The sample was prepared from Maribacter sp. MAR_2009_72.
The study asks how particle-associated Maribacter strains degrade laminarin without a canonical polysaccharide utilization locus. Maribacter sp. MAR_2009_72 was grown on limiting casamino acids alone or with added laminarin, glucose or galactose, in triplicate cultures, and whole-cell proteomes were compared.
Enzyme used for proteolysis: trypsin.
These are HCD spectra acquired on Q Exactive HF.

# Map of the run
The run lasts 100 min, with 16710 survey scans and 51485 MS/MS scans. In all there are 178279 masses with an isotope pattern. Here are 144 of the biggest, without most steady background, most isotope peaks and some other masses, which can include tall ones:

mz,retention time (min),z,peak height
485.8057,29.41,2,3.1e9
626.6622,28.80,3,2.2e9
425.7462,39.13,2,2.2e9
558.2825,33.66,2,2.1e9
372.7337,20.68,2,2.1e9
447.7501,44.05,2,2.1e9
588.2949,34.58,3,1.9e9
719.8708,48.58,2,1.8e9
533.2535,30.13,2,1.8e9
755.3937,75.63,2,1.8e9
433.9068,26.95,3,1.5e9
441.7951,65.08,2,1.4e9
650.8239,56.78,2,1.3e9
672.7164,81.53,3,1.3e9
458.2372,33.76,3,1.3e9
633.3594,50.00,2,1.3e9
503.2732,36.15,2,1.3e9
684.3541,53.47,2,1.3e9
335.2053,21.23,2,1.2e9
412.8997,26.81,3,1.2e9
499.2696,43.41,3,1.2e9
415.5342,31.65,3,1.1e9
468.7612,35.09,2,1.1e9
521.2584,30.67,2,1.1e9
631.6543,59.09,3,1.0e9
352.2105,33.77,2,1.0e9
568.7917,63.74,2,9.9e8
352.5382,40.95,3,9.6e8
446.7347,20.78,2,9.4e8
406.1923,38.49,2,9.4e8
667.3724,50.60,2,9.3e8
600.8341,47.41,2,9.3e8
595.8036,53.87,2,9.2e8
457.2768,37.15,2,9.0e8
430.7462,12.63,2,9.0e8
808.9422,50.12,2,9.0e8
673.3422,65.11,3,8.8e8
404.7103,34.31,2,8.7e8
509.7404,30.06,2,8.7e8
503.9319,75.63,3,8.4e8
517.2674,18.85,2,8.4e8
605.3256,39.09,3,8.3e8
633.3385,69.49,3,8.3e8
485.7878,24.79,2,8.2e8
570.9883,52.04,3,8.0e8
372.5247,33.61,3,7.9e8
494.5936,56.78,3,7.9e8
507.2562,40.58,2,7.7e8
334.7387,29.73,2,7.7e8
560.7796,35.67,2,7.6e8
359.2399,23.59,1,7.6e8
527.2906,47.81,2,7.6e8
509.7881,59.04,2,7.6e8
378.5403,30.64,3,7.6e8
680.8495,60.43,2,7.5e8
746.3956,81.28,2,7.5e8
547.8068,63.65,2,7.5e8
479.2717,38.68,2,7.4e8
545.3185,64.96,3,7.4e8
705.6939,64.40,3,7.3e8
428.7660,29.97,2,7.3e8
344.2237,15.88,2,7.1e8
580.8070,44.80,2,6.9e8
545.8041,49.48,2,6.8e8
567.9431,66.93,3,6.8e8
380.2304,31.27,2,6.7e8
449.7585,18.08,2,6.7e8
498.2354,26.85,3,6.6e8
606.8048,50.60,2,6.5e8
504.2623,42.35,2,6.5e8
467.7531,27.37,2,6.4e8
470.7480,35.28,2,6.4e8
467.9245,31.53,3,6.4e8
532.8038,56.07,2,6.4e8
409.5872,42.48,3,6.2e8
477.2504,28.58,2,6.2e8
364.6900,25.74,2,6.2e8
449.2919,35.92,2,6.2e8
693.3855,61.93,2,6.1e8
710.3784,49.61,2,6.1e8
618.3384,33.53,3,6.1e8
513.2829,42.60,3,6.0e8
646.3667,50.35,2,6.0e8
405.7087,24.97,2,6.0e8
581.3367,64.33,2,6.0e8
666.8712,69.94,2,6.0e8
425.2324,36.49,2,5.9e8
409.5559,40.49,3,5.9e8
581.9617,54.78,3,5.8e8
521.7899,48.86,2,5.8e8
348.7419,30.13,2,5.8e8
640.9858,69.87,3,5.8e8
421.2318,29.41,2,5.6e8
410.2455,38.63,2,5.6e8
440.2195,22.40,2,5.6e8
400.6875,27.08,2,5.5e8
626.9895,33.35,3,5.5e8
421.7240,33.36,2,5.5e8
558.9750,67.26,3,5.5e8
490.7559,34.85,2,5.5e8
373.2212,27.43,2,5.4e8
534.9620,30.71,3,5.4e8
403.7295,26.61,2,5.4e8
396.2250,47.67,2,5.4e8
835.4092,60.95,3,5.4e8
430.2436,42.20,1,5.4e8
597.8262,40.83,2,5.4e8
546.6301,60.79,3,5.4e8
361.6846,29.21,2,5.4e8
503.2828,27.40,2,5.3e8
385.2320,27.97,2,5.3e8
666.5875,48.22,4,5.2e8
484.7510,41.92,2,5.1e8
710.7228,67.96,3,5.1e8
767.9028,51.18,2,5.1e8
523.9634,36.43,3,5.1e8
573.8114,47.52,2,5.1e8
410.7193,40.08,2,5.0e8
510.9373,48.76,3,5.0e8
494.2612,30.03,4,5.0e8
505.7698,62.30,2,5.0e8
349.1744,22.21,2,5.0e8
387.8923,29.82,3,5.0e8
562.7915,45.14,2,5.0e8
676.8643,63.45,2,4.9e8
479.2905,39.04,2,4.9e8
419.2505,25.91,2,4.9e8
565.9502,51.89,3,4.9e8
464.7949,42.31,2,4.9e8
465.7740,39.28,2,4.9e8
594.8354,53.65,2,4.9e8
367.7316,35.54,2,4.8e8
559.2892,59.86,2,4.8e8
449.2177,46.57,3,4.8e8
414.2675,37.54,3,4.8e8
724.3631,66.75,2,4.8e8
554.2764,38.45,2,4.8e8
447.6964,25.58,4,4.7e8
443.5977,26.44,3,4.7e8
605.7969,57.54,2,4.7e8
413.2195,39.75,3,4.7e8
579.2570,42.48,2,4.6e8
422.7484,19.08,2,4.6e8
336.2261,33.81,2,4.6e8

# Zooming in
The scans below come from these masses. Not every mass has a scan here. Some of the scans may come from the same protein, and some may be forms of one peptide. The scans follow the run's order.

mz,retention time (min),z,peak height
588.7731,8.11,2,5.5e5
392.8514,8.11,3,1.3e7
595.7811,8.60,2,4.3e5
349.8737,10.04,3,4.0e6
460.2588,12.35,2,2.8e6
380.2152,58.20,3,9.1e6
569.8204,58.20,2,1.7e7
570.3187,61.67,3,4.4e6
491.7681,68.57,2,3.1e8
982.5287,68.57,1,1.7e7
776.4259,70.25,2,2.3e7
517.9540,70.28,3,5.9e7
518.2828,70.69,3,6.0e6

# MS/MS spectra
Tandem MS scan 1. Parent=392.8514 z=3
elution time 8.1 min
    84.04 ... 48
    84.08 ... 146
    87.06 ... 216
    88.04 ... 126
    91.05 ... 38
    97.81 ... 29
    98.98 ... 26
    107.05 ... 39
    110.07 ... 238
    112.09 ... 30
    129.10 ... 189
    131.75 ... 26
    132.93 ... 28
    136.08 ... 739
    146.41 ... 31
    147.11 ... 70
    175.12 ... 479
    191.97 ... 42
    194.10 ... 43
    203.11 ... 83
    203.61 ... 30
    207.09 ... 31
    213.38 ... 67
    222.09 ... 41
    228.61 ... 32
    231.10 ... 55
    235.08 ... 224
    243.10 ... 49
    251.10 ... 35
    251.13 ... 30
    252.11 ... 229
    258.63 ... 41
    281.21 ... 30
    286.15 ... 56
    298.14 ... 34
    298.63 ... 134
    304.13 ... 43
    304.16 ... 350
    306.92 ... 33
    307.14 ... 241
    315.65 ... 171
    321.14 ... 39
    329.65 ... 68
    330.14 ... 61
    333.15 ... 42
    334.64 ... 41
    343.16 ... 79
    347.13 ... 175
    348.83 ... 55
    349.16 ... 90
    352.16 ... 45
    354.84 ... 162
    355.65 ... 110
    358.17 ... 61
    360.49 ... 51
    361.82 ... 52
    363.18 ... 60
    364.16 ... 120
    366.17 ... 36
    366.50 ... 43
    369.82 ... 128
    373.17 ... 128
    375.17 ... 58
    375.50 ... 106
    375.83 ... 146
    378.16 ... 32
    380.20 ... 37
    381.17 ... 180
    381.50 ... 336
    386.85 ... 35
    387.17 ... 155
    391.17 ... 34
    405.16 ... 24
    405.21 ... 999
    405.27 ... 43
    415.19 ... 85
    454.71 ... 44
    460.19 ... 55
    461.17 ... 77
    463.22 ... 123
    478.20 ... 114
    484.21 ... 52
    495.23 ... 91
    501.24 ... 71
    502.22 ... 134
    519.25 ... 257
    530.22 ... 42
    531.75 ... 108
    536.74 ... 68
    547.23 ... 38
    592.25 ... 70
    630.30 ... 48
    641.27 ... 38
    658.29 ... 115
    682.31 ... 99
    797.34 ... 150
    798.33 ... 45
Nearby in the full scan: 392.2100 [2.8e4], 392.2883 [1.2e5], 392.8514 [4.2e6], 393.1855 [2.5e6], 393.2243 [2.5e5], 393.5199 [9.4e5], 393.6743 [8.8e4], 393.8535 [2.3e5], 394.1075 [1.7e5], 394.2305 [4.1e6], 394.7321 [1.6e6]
Putative peptide: NHKDYNTER - near certain, 99%
Peaks accounted for: y1 at 175.12, y2 at 304.16, y3 at 405.21, y3^2 at 203.11, y4 at 519.25, y5 at 682.31, y6 at 797.34, y7^2 at 463.22, y8^2 at 531.75, y8^3 at 354.84, b2 at 252.11, b3 at 380.20, b4 at 495.23, b5 at 658.29, b5^2 at 329.65, y2-18 at 286.15, y3-18^2 at 194.10, y4-18 at 501.24, y4-17 at 502.22, y4-18^2 at 251.13, y5-17^2 at 333.15, y7-17^2 at 454.71, b2-17 at 235.08, b3-17 at 363.18, b4-17 at 478.20, b5-17 at 641.27, b5-17^2 at 321.14, b6-17^2 at 378.16, a1 at 87.06, parent-18^3 at 386.85, parent-17^3 at 387.17, internal-TE at 231.10, imm(E-18) at 84.04, imm(K-17) at 84.08, imm(D) at 88.04, imm(H) at 110.07, imm(R-17) at 112.09, imm(Y) at 136.08

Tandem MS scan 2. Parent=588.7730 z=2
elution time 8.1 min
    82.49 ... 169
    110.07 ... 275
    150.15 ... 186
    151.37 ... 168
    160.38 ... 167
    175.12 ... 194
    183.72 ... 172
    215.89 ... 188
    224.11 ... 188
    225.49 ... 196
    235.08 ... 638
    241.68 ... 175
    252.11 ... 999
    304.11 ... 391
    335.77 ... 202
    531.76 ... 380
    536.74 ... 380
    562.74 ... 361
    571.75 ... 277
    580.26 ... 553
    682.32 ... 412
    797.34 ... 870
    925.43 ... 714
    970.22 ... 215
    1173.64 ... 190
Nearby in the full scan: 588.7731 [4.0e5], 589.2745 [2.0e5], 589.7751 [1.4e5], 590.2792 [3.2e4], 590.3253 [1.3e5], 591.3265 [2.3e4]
Same neutral mass as scan 1, in a different charge state and at about the same time. The peaks in common include scan 1's b2, y1, y5, y6 and y8^2.
Putative peptide: NHKDYNTER - near certain, 99%
Peaks accounted for: y1 at 175.12, y5 at 682.32, y6 at 797.34, y7 at 925.43, y8^2 at 531.76, b2 at 252.11, b2-17 at 235.08, a2 at 224.11, parent-17^2 at 580.26, imm(H) at 110.07

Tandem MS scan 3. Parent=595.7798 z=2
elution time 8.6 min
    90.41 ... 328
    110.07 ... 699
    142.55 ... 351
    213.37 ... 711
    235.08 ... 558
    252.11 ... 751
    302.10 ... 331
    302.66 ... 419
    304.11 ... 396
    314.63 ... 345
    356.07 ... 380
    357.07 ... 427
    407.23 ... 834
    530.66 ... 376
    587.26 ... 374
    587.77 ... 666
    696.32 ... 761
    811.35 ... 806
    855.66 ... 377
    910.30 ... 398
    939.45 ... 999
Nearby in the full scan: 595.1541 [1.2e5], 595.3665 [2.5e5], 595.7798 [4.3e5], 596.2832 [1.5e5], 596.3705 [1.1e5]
Putative peptide: NHKDYNTE[+14.0157]R - long shot, 35%
Peaks accounted for: y5 at 696.32, y6 at 811.35, y7 at 939.45, b2 at 252.11, b2-17 at 235.08, parent-17^2 at 587.26, imm(H) at 110.07

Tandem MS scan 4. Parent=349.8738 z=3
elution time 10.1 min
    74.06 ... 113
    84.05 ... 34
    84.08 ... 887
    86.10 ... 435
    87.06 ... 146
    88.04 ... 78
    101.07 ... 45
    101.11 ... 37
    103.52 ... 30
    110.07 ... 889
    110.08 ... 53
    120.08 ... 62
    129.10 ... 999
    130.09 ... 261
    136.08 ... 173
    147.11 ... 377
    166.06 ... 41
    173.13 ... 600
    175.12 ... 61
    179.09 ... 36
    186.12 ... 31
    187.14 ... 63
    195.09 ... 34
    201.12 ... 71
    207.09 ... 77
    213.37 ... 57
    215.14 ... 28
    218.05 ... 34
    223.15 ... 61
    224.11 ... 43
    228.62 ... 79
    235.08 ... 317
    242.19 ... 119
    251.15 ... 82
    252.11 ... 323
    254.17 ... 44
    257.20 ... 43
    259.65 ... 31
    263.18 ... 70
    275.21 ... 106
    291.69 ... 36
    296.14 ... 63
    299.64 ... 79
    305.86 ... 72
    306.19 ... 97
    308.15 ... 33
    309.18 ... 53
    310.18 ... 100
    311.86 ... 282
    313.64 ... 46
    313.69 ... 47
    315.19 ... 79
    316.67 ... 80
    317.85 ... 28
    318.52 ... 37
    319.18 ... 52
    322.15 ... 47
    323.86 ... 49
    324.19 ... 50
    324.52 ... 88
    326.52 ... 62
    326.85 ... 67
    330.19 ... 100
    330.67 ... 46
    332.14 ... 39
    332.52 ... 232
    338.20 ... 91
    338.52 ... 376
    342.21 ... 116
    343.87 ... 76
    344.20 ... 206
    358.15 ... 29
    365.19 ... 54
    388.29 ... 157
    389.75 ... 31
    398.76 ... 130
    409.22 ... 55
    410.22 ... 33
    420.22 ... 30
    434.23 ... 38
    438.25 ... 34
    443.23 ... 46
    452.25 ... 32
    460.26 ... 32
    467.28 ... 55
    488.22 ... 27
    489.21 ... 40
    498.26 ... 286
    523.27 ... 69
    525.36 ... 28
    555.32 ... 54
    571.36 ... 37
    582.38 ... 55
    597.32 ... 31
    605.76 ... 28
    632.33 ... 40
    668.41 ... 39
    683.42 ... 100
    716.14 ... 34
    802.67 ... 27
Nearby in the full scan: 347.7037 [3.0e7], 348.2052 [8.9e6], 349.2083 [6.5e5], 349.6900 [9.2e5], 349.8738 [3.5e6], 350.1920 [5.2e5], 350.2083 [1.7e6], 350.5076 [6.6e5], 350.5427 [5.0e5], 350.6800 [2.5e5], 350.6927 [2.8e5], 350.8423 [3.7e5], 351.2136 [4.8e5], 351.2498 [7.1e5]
Putative peptide: NHLTGHLKK - near certain, 99%
Peaks accounted for: y1 at 147.11, y1^2 at 74.06, y2 at 275.21, y3 at 388.29, y4 at 525.36, y4^2 at 263.18, y5 at 582.38, y5^2 at 291.69, y6 at 683.42, y6^2 at 342.21, y7^2 at 398.76, y8^2 at 467.28, y8^3 at 311.86, b2 at 252.11, b3 at 365.19, b5 at 523.27, b6^2 at 330.67, y1-18 at 129.10, y1-17 at 130.09, y2-18 at 257.20, y7-18^2 at 389.75, b2-17 at 235.08, b6-17^2 at 322.15, a1 at 87.06, a2 at 224.11, parent-18^3 at 343.87, parent-17^3 at 344.20, internal-TGH at 296.14, internal-HLTG at 409.22, imm(K-17) at 84.08, imm(L/I) at 86.10, imm(K) at 101.11, imm(H) at 110.07

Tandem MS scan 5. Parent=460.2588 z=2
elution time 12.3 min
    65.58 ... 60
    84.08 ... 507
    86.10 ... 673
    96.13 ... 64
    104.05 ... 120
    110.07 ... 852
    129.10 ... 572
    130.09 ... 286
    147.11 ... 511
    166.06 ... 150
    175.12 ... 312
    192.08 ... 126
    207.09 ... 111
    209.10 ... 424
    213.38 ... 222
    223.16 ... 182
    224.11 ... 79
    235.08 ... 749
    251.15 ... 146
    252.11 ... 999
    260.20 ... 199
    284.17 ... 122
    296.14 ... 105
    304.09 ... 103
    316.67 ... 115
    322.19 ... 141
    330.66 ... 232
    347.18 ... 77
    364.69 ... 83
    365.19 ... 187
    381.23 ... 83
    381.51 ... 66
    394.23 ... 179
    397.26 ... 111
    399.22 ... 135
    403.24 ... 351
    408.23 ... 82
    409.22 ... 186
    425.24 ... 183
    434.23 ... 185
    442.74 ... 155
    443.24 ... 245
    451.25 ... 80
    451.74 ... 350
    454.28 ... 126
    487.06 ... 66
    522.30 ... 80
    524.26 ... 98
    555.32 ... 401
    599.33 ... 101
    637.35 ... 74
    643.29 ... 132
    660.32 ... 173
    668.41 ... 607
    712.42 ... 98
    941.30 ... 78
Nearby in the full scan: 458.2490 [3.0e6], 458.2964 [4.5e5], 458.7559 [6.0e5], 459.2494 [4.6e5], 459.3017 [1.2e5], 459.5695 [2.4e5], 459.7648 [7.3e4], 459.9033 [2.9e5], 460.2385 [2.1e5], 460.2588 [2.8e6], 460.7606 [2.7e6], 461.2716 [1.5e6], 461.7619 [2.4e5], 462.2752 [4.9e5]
Relative to scan 4, the neutral mass is about 128.10 Da lighter. The peaks in common include that scan's b2, b3, b6^2 and y1. Shifted by that mass, divided by the ion's charge: scan 4's y3 to 260.20 (y2 here), y4 to 397.26 (y3 here), y5 to 454.28 (y4 here), y6 to 555.32 (y5 here), y8^2 to 403.24 (y7^2 here).
Putative peptide: NHLTGHLK - near certain, 99%
Peaks accounted for: y1 at 147.11, y2 at 260.20, y3 at 397.26, y4 at 454.28, y5 at 555.32, y6 at 668.41, y7^2 at 403.24, b2 at 252.11, b3 at 365.19, b6 at 660.32, b6^2 at 330.66, y1-18 at 129.10, y1-17 at 130.09, y7-18^2 at 394.23, b2-17 at 235.08, b3-18 at 347.18, b6-17 at 643.29, a2 at 224.11, parent-18^2 at 451.25, parent-17^2 at 451.74, internal-HL-28 at 223.16, internal-HL at 251.15, internal-TGH at 296.14, internal-HLTG at 409.22, imm(K-17) at 84.08, imm(L/I) at 86.10, imm(H) at 110.07

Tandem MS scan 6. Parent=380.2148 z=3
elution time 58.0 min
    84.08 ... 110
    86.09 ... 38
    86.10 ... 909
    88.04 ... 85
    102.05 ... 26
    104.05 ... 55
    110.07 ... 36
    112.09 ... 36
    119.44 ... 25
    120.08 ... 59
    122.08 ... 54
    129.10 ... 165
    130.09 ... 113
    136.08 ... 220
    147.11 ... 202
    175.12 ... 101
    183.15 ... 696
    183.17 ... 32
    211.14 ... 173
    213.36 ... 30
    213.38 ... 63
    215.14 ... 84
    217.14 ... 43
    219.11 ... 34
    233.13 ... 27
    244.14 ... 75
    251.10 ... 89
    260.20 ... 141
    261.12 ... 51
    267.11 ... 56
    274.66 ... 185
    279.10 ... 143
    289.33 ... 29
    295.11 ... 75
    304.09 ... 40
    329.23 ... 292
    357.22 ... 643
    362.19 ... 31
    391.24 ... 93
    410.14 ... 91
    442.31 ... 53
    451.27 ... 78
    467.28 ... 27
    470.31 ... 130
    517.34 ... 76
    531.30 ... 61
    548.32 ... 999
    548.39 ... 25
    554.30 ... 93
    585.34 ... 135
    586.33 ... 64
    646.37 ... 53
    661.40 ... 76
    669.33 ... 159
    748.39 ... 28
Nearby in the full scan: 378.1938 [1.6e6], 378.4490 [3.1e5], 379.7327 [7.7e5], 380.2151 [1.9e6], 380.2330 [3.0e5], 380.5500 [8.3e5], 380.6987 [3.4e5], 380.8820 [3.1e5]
Putative peptide: RSLLDYMIK - near certain, 99%
Peaks accounted for: y1 at 147.11, y2 at 260.20, y3 at 391.24, y4 at 554.30, y5 at 669.33, b2 at 244.14, b3 at 357.22, b4 at 470.31, b5 at 585.34, b6 at 748.39, y1-18 at 129.10, y1-17 at 130.09, a3 at 329.23, a4 at 442.31, internal-DY-28 at 251.10, internal-YM-28 at 267.11, internal-DY at 279.10, internal-YM at 295.11, internal-DYM at 410.14, imm(K-17) at 84.08, imm(L/I) at 86.10, imm(D) at 88.04, imm(M) at 104.05, imm(R-17) at 112.09, imm(Y) at 136.08

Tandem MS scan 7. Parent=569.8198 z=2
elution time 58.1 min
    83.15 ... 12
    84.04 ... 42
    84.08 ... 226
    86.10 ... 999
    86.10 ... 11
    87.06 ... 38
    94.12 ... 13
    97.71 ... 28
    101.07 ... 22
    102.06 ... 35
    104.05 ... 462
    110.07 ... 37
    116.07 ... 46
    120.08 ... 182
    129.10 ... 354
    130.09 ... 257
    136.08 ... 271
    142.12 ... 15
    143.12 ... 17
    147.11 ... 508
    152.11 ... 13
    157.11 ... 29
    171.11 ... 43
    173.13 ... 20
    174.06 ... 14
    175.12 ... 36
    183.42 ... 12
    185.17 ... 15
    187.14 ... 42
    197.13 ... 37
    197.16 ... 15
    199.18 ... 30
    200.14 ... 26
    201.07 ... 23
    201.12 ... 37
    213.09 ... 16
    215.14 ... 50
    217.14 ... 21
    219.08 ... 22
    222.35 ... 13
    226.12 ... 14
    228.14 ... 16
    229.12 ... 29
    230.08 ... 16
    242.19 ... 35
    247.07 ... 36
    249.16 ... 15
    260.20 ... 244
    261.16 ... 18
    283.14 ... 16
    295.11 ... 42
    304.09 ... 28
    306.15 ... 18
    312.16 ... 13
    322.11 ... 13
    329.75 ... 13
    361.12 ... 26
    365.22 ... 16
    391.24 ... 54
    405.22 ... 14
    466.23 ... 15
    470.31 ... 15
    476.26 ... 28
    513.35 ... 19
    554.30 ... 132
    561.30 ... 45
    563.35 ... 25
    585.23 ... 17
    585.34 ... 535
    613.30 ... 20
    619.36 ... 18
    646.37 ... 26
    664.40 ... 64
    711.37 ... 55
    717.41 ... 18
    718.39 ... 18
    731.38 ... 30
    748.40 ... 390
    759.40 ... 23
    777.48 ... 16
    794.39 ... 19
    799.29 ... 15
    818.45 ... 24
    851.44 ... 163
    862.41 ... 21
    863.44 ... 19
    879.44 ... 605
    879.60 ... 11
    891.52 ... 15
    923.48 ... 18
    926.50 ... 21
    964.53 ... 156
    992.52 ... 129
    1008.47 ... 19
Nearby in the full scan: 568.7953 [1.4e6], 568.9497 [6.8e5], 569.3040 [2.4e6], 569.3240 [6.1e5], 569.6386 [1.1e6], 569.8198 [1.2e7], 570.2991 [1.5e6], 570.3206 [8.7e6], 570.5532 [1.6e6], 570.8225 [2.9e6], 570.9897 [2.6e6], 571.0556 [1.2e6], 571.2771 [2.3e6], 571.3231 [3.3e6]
Same neutral mass as scan 6, at another charge and at about the same time. The peaks in common include that scan's b4, b5, b6, y1, y2, y3 and y4.
Putative peptide: RSLLDYMIK - near certain, 99%
Peaks accounted for: y1 at 147.11, y2 at 260.20, y3 at 391.24, y4 at 554.30, b4 at 470.31, b5 at 585.34, b6 at 748.40, b7 at 879.44, b8 at 992.52, y1-18 at 129.10, y1-17 at 130.09, y2-18 at 242.19, b6-17 at 731.38, b7-17 at 862.41, a7 at 851.44, a8 at 964.53, parent-17^2 at 561.30, internal-SL-28 at 173.13, internal-SL at 201.12, internal-LD at 229.12, internal-YM at 295.11, imm(K-17) at 84.08, imm(L/I) at 86.10, imm(M) at 104.05, imm(Y) at 136.08

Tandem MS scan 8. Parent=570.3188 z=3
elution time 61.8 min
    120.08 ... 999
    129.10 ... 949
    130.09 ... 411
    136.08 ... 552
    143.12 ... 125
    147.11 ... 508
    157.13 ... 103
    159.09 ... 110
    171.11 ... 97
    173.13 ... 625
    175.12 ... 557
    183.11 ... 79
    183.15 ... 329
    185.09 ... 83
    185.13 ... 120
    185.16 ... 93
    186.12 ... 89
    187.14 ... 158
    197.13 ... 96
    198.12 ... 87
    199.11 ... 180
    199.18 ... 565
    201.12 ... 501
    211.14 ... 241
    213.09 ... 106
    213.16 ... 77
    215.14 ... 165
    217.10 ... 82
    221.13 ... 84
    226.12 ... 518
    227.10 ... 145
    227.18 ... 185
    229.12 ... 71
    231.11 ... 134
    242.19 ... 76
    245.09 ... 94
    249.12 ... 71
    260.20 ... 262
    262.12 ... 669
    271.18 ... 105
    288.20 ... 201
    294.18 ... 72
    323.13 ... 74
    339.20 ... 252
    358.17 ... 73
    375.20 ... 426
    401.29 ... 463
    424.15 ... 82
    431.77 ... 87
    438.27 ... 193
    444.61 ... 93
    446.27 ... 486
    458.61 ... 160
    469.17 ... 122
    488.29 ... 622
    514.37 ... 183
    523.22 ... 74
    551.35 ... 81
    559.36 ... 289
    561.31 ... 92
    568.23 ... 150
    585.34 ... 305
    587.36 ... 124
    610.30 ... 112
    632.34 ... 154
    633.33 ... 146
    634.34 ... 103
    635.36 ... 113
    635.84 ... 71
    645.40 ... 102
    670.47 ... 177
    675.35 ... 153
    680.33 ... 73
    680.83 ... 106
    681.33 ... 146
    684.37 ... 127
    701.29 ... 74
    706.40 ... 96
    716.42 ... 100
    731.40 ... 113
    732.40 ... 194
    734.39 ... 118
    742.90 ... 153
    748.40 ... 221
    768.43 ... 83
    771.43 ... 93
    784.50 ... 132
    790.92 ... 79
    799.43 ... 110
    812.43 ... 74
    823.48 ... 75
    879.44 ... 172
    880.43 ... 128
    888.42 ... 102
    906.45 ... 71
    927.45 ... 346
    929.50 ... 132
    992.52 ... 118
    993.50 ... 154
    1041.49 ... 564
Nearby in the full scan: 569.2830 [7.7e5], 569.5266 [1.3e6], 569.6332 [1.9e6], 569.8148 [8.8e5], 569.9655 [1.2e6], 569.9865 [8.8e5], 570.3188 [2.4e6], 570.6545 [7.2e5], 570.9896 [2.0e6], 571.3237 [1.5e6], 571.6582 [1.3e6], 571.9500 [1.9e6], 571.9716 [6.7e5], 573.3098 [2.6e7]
Putative peptide: RSLLDYMIKNDIVK isolated at M+1 - toss-up, 60%
Peaks accounted for: y1 at 147.11, b5 at 585.34, b6 at 748.40, b7 at 879.44, b8 at 992.52, b11^2 at 675.35, y1-18 at 129.10, y1-17 at 130.09, imm(Y) at 136.08

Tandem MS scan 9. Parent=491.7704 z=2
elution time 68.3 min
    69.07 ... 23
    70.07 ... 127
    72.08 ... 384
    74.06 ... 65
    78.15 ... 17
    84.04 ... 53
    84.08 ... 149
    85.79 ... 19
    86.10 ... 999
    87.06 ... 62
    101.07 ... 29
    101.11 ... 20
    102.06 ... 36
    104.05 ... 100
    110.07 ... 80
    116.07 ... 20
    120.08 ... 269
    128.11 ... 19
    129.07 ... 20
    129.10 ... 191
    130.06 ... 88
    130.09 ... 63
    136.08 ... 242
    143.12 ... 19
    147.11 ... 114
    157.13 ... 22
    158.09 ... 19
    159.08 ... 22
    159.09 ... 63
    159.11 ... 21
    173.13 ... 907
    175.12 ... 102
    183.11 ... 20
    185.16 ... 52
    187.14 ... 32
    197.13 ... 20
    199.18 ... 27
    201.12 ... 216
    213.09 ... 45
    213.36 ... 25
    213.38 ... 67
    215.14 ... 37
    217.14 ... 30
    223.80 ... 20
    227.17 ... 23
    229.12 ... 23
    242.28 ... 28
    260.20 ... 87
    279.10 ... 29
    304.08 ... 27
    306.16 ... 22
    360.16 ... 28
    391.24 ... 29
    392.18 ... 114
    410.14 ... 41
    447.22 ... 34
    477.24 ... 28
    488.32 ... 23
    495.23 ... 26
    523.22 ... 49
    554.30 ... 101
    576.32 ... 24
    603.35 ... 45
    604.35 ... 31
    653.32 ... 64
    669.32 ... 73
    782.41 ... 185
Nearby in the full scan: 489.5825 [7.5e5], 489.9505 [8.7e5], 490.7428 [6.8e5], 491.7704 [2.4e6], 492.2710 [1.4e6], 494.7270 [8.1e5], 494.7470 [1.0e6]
Against scan 6, this peptide measures about 156.10 Da lighter. Shared peaks include scan 6's y1, y2, y3, y4 and y5. Moved by the same mass: scan 6's b3 to 201.12 (b2 here).
Putative peptide: SLLDYMIK - very likely, 90%
Peaks accounted for: y1 at 147.11, y2 at 260.20, y3 at 391.24, y4 at 554.30, y5 at 669.32, y6 at 782.41, b2 at 201.12, y1-18 at 129.10, y1-17 at 130.09, b2-18 at 183.11, a2 at 173.13, internal-LL-28 at 199.18, internal-LL at 227.17, internal-LD at 229.12, internal-DY at 279.10, internal-LDY at 392.18, internal-DYM at 410.14, internal-LDYM at 523.22, imm(K-17) at 84.08, imm(L/I) at 86.10, imm(K) at 101.11, imm(M) at 104.05, imm(Y) at 136.08

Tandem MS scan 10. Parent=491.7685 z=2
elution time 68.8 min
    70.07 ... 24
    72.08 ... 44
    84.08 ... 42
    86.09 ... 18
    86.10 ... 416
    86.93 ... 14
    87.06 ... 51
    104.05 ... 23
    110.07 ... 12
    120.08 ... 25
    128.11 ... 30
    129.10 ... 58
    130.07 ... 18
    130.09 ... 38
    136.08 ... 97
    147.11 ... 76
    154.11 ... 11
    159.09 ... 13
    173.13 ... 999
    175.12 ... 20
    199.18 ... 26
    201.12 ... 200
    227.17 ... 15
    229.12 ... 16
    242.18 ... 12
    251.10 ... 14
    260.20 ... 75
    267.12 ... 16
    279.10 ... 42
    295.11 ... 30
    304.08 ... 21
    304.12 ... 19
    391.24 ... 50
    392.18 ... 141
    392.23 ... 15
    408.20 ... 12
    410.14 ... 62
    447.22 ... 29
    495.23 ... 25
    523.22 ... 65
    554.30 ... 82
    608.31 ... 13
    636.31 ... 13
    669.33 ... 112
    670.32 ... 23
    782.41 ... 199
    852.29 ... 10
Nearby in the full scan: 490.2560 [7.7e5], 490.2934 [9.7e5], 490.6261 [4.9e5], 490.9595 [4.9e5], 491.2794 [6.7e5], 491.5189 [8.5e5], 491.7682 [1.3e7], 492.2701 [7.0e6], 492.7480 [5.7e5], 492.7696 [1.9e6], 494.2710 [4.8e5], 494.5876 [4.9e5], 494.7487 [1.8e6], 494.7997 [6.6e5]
The same precursor as scan 9. Shared peaks include scan 9's b2, y1, y2, y3, y4, y5 and y6.
Putative peptide: SLLDYMIK - near certain, 99%
Peaks accounted for: y1 at 147.11, y2 at 260.20, y3 at 391.24, y4 at 554.30, y5 at 669.33, y6 at 782.41, b2 at 201.12, y1-18 at 129.10, y1-17 at 130.09, y2-18 at 242.18, a2 at 173.13, internal-LL-28 at 199.18, internal-LL at 227.17, internal-LD at 229.12, internal-DY-28 at 251.10, internal-YM-28 at 267.12, internal-DY at 279.10, internal-YM at 295.11, internal-LDY at 392.18, internal-YMI at 408.20, internal-DYM at 410.14, internal-LDYM at 523.22, imm(K-17) at 84.08, imm(L/I) at 86.10, imm(M) at 104.05, imm(Y) at 136.08

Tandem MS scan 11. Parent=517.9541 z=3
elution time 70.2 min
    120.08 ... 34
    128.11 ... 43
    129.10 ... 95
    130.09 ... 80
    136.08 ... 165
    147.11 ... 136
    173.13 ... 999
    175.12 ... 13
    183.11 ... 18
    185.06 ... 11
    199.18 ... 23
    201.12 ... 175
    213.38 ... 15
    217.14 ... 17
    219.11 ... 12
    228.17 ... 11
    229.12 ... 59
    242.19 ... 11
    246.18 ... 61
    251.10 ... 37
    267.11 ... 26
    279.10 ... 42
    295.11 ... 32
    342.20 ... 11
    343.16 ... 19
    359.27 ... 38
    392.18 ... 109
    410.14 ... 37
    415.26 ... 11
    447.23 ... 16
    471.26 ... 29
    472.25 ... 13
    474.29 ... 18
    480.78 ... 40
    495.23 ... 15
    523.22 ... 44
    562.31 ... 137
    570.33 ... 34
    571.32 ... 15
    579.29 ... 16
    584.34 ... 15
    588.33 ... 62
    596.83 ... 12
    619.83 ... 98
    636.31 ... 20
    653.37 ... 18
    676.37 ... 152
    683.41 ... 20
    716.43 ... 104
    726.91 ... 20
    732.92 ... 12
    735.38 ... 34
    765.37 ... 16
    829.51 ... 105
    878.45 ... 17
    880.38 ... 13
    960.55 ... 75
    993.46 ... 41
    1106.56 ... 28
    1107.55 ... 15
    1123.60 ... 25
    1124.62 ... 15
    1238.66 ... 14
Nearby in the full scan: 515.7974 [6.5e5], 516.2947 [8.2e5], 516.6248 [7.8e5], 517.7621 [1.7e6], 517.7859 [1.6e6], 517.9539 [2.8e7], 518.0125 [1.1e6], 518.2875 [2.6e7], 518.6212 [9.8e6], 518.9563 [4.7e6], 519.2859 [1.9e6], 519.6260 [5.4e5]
Relative to scan 9, the neutral mass is about 569.31 Da heavier. The peaks in common include scan 9's b2 and y1. Shifted by that mass: that scan's y2 to 829.51 (y7 here), y3 to 960.55 (y8 here).
Putative peptide: SLLDYMIKNDIVK - near certain, 99%
Peaks accounted for: y1 at 147.11, y2 at 246.18, y3 at 359.27, y4 at 474.29, y5 at 588.33, y6 at 716.43, y7 at 829.51, y7^2 at 415.26, y8 at 960.55, y8^2 at 480.78, y9^2 at 562.31, y10^2 at 619.83, y11^2 at 676.37, b2 at 201.12, y1-18 at 129.10, y1-17 at 130.09, y2-18 at 228.17, y5-18 at 570.33, b2-18 at 183.11, a2 at 173.13, internal-LD at 229.12, internal-IK at 242.19, internal-DY-28 at 251.10, internal-YM-28 at 267.11, internal-DY at 279.10, internal-YM at 295.11, internal-LLD at 342.20, internal-NDI at 343.16, internal-LDY at 392.18, internal-DYM at 410.14, internal-IKND at 471.26, internal-LDYM at 523.22, imm(Y) at 136.08

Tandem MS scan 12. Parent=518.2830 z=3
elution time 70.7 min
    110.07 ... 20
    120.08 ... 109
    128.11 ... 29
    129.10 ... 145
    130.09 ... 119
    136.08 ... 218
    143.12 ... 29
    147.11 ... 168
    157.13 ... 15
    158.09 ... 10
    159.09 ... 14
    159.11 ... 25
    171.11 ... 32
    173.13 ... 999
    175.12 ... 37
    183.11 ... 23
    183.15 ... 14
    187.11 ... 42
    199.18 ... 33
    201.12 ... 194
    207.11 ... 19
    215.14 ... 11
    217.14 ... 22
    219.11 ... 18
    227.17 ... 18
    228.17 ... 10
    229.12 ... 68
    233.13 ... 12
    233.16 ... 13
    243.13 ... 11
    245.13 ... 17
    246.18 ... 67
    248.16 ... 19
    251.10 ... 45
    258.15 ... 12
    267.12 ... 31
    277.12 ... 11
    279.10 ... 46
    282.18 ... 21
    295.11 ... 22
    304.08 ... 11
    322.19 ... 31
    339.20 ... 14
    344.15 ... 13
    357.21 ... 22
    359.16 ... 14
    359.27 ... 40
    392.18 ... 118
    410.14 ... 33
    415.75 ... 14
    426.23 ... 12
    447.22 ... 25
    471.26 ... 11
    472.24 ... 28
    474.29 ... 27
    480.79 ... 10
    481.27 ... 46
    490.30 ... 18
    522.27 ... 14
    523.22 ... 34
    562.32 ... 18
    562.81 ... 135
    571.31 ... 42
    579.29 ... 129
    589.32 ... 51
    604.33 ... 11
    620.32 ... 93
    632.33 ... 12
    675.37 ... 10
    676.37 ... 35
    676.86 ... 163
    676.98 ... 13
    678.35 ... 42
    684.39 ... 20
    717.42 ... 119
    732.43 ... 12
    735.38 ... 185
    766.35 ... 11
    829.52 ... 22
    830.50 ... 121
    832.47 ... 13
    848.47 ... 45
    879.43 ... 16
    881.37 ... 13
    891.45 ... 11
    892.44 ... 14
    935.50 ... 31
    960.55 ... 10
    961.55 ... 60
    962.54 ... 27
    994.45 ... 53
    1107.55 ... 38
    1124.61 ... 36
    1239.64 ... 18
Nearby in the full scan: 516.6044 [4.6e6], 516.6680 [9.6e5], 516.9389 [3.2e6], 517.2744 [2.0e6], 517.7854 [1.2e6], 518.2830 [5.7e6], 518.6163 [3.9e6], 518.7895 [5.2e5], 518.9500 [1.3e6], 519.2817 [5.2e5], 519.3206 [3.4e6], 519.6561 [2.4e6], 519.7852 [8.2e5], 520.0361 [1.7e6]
Relative to scan 11, this peptide measures about 0.99 Da heavier. Recurring here: that scan's b2, y1, y2, y3 and y4. Moved by the same mass, divided by the ion's charge: scan 11's y5 to 589.32, y6 to 717.42, y7 to 830.50, y7^2 to 415.75, y8 to 961.55.
Putative peptide: SLLDYMIKN[+0.9840]DIVK - near certain, 99%
Peaks accounted for: y1 at 147.11, y2 at 246.18, y3 at 359.27, y4 at 474.29, y5 at 589.32, y6 at 717.42, y7 at 830.50, y7^2 at 415.75, y8 at 961.55, y8^2 at 481.27, y9 at 1124.61, y9^2 at 562.81, y10 at 1239.64, y10^2 at 620.32, y11^2 at 676.86, b2 at 201.12, y1-18 at 129.10, y1-17 at 130.09, y2-18 at 228.17, y5-18 at 571.31, b2-18 at 183.11, a2 at 173.13, internal-LL-28 at 199.18, internal-MI-28 at 217.14, internal-LL at 227.17, internal-LD at 229.12, internal-MI at 245.13, internal-DY-28 at 251.10, internal-YM-28 at 267.12, internal-DY at 279.10, internal-YM at 295.11, internal-N[+0.9840]DI at 344.15, internal-IKN[+0.9840] at 357.21, internal-KN[+0.9840]D at 359.16, internal-LDY at 392.18, internal-DYM at 410.14, internal-IKN[+0.9840]D at 472.24, internal-LDYM at 523.22, imm(Y) at 136.08

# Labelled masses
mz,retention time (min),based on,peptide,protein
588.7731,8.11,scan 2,NHKDYNTER,rpsO
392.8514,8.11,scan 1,NHKDYNTER,rpsO
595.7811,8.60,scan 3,NHKDYNTE[+14.0157]R (only a guess),"rpsO, if the peptide is right"
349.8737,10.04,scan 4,NHLTGHLKK,rpsO
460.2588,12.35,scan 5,NHLTGHLK,rpsO
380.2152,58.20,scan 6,RSLLDYMIK,rpsO
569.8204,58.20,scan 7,RSLLDYMIK,rpsO
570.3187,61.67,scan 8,RSLLDYMIKNDIVK isolated at M+1 (uncertain),"rpsO, if the peptide is right"
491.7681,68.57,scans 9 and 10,SLLDYMIK,rpsO
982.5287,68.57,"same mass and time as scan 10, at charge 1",SLLDYMIK,rpsO
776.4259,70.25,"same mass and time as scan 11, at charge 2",SLLDYMIKNDIVK,rpsO
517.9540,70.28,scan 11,SLLDYMIKNDIVK,rpsO
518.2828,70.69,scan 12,SLLDYMIKN[+0.9840]DIVK,rpsO

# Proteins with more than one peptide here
- Scans 1, 2, 4, 5, 6, 7, 9, 10, 11 and 12: 6 peptides of Small ribosomal subunit protein uS15 (rpsO, A0A1H4JEU9, Maribacter dokdonensis). These scans cover residues 37-54 and 64-77 of its 89 residues. Scans 3 and 8 may belong here too.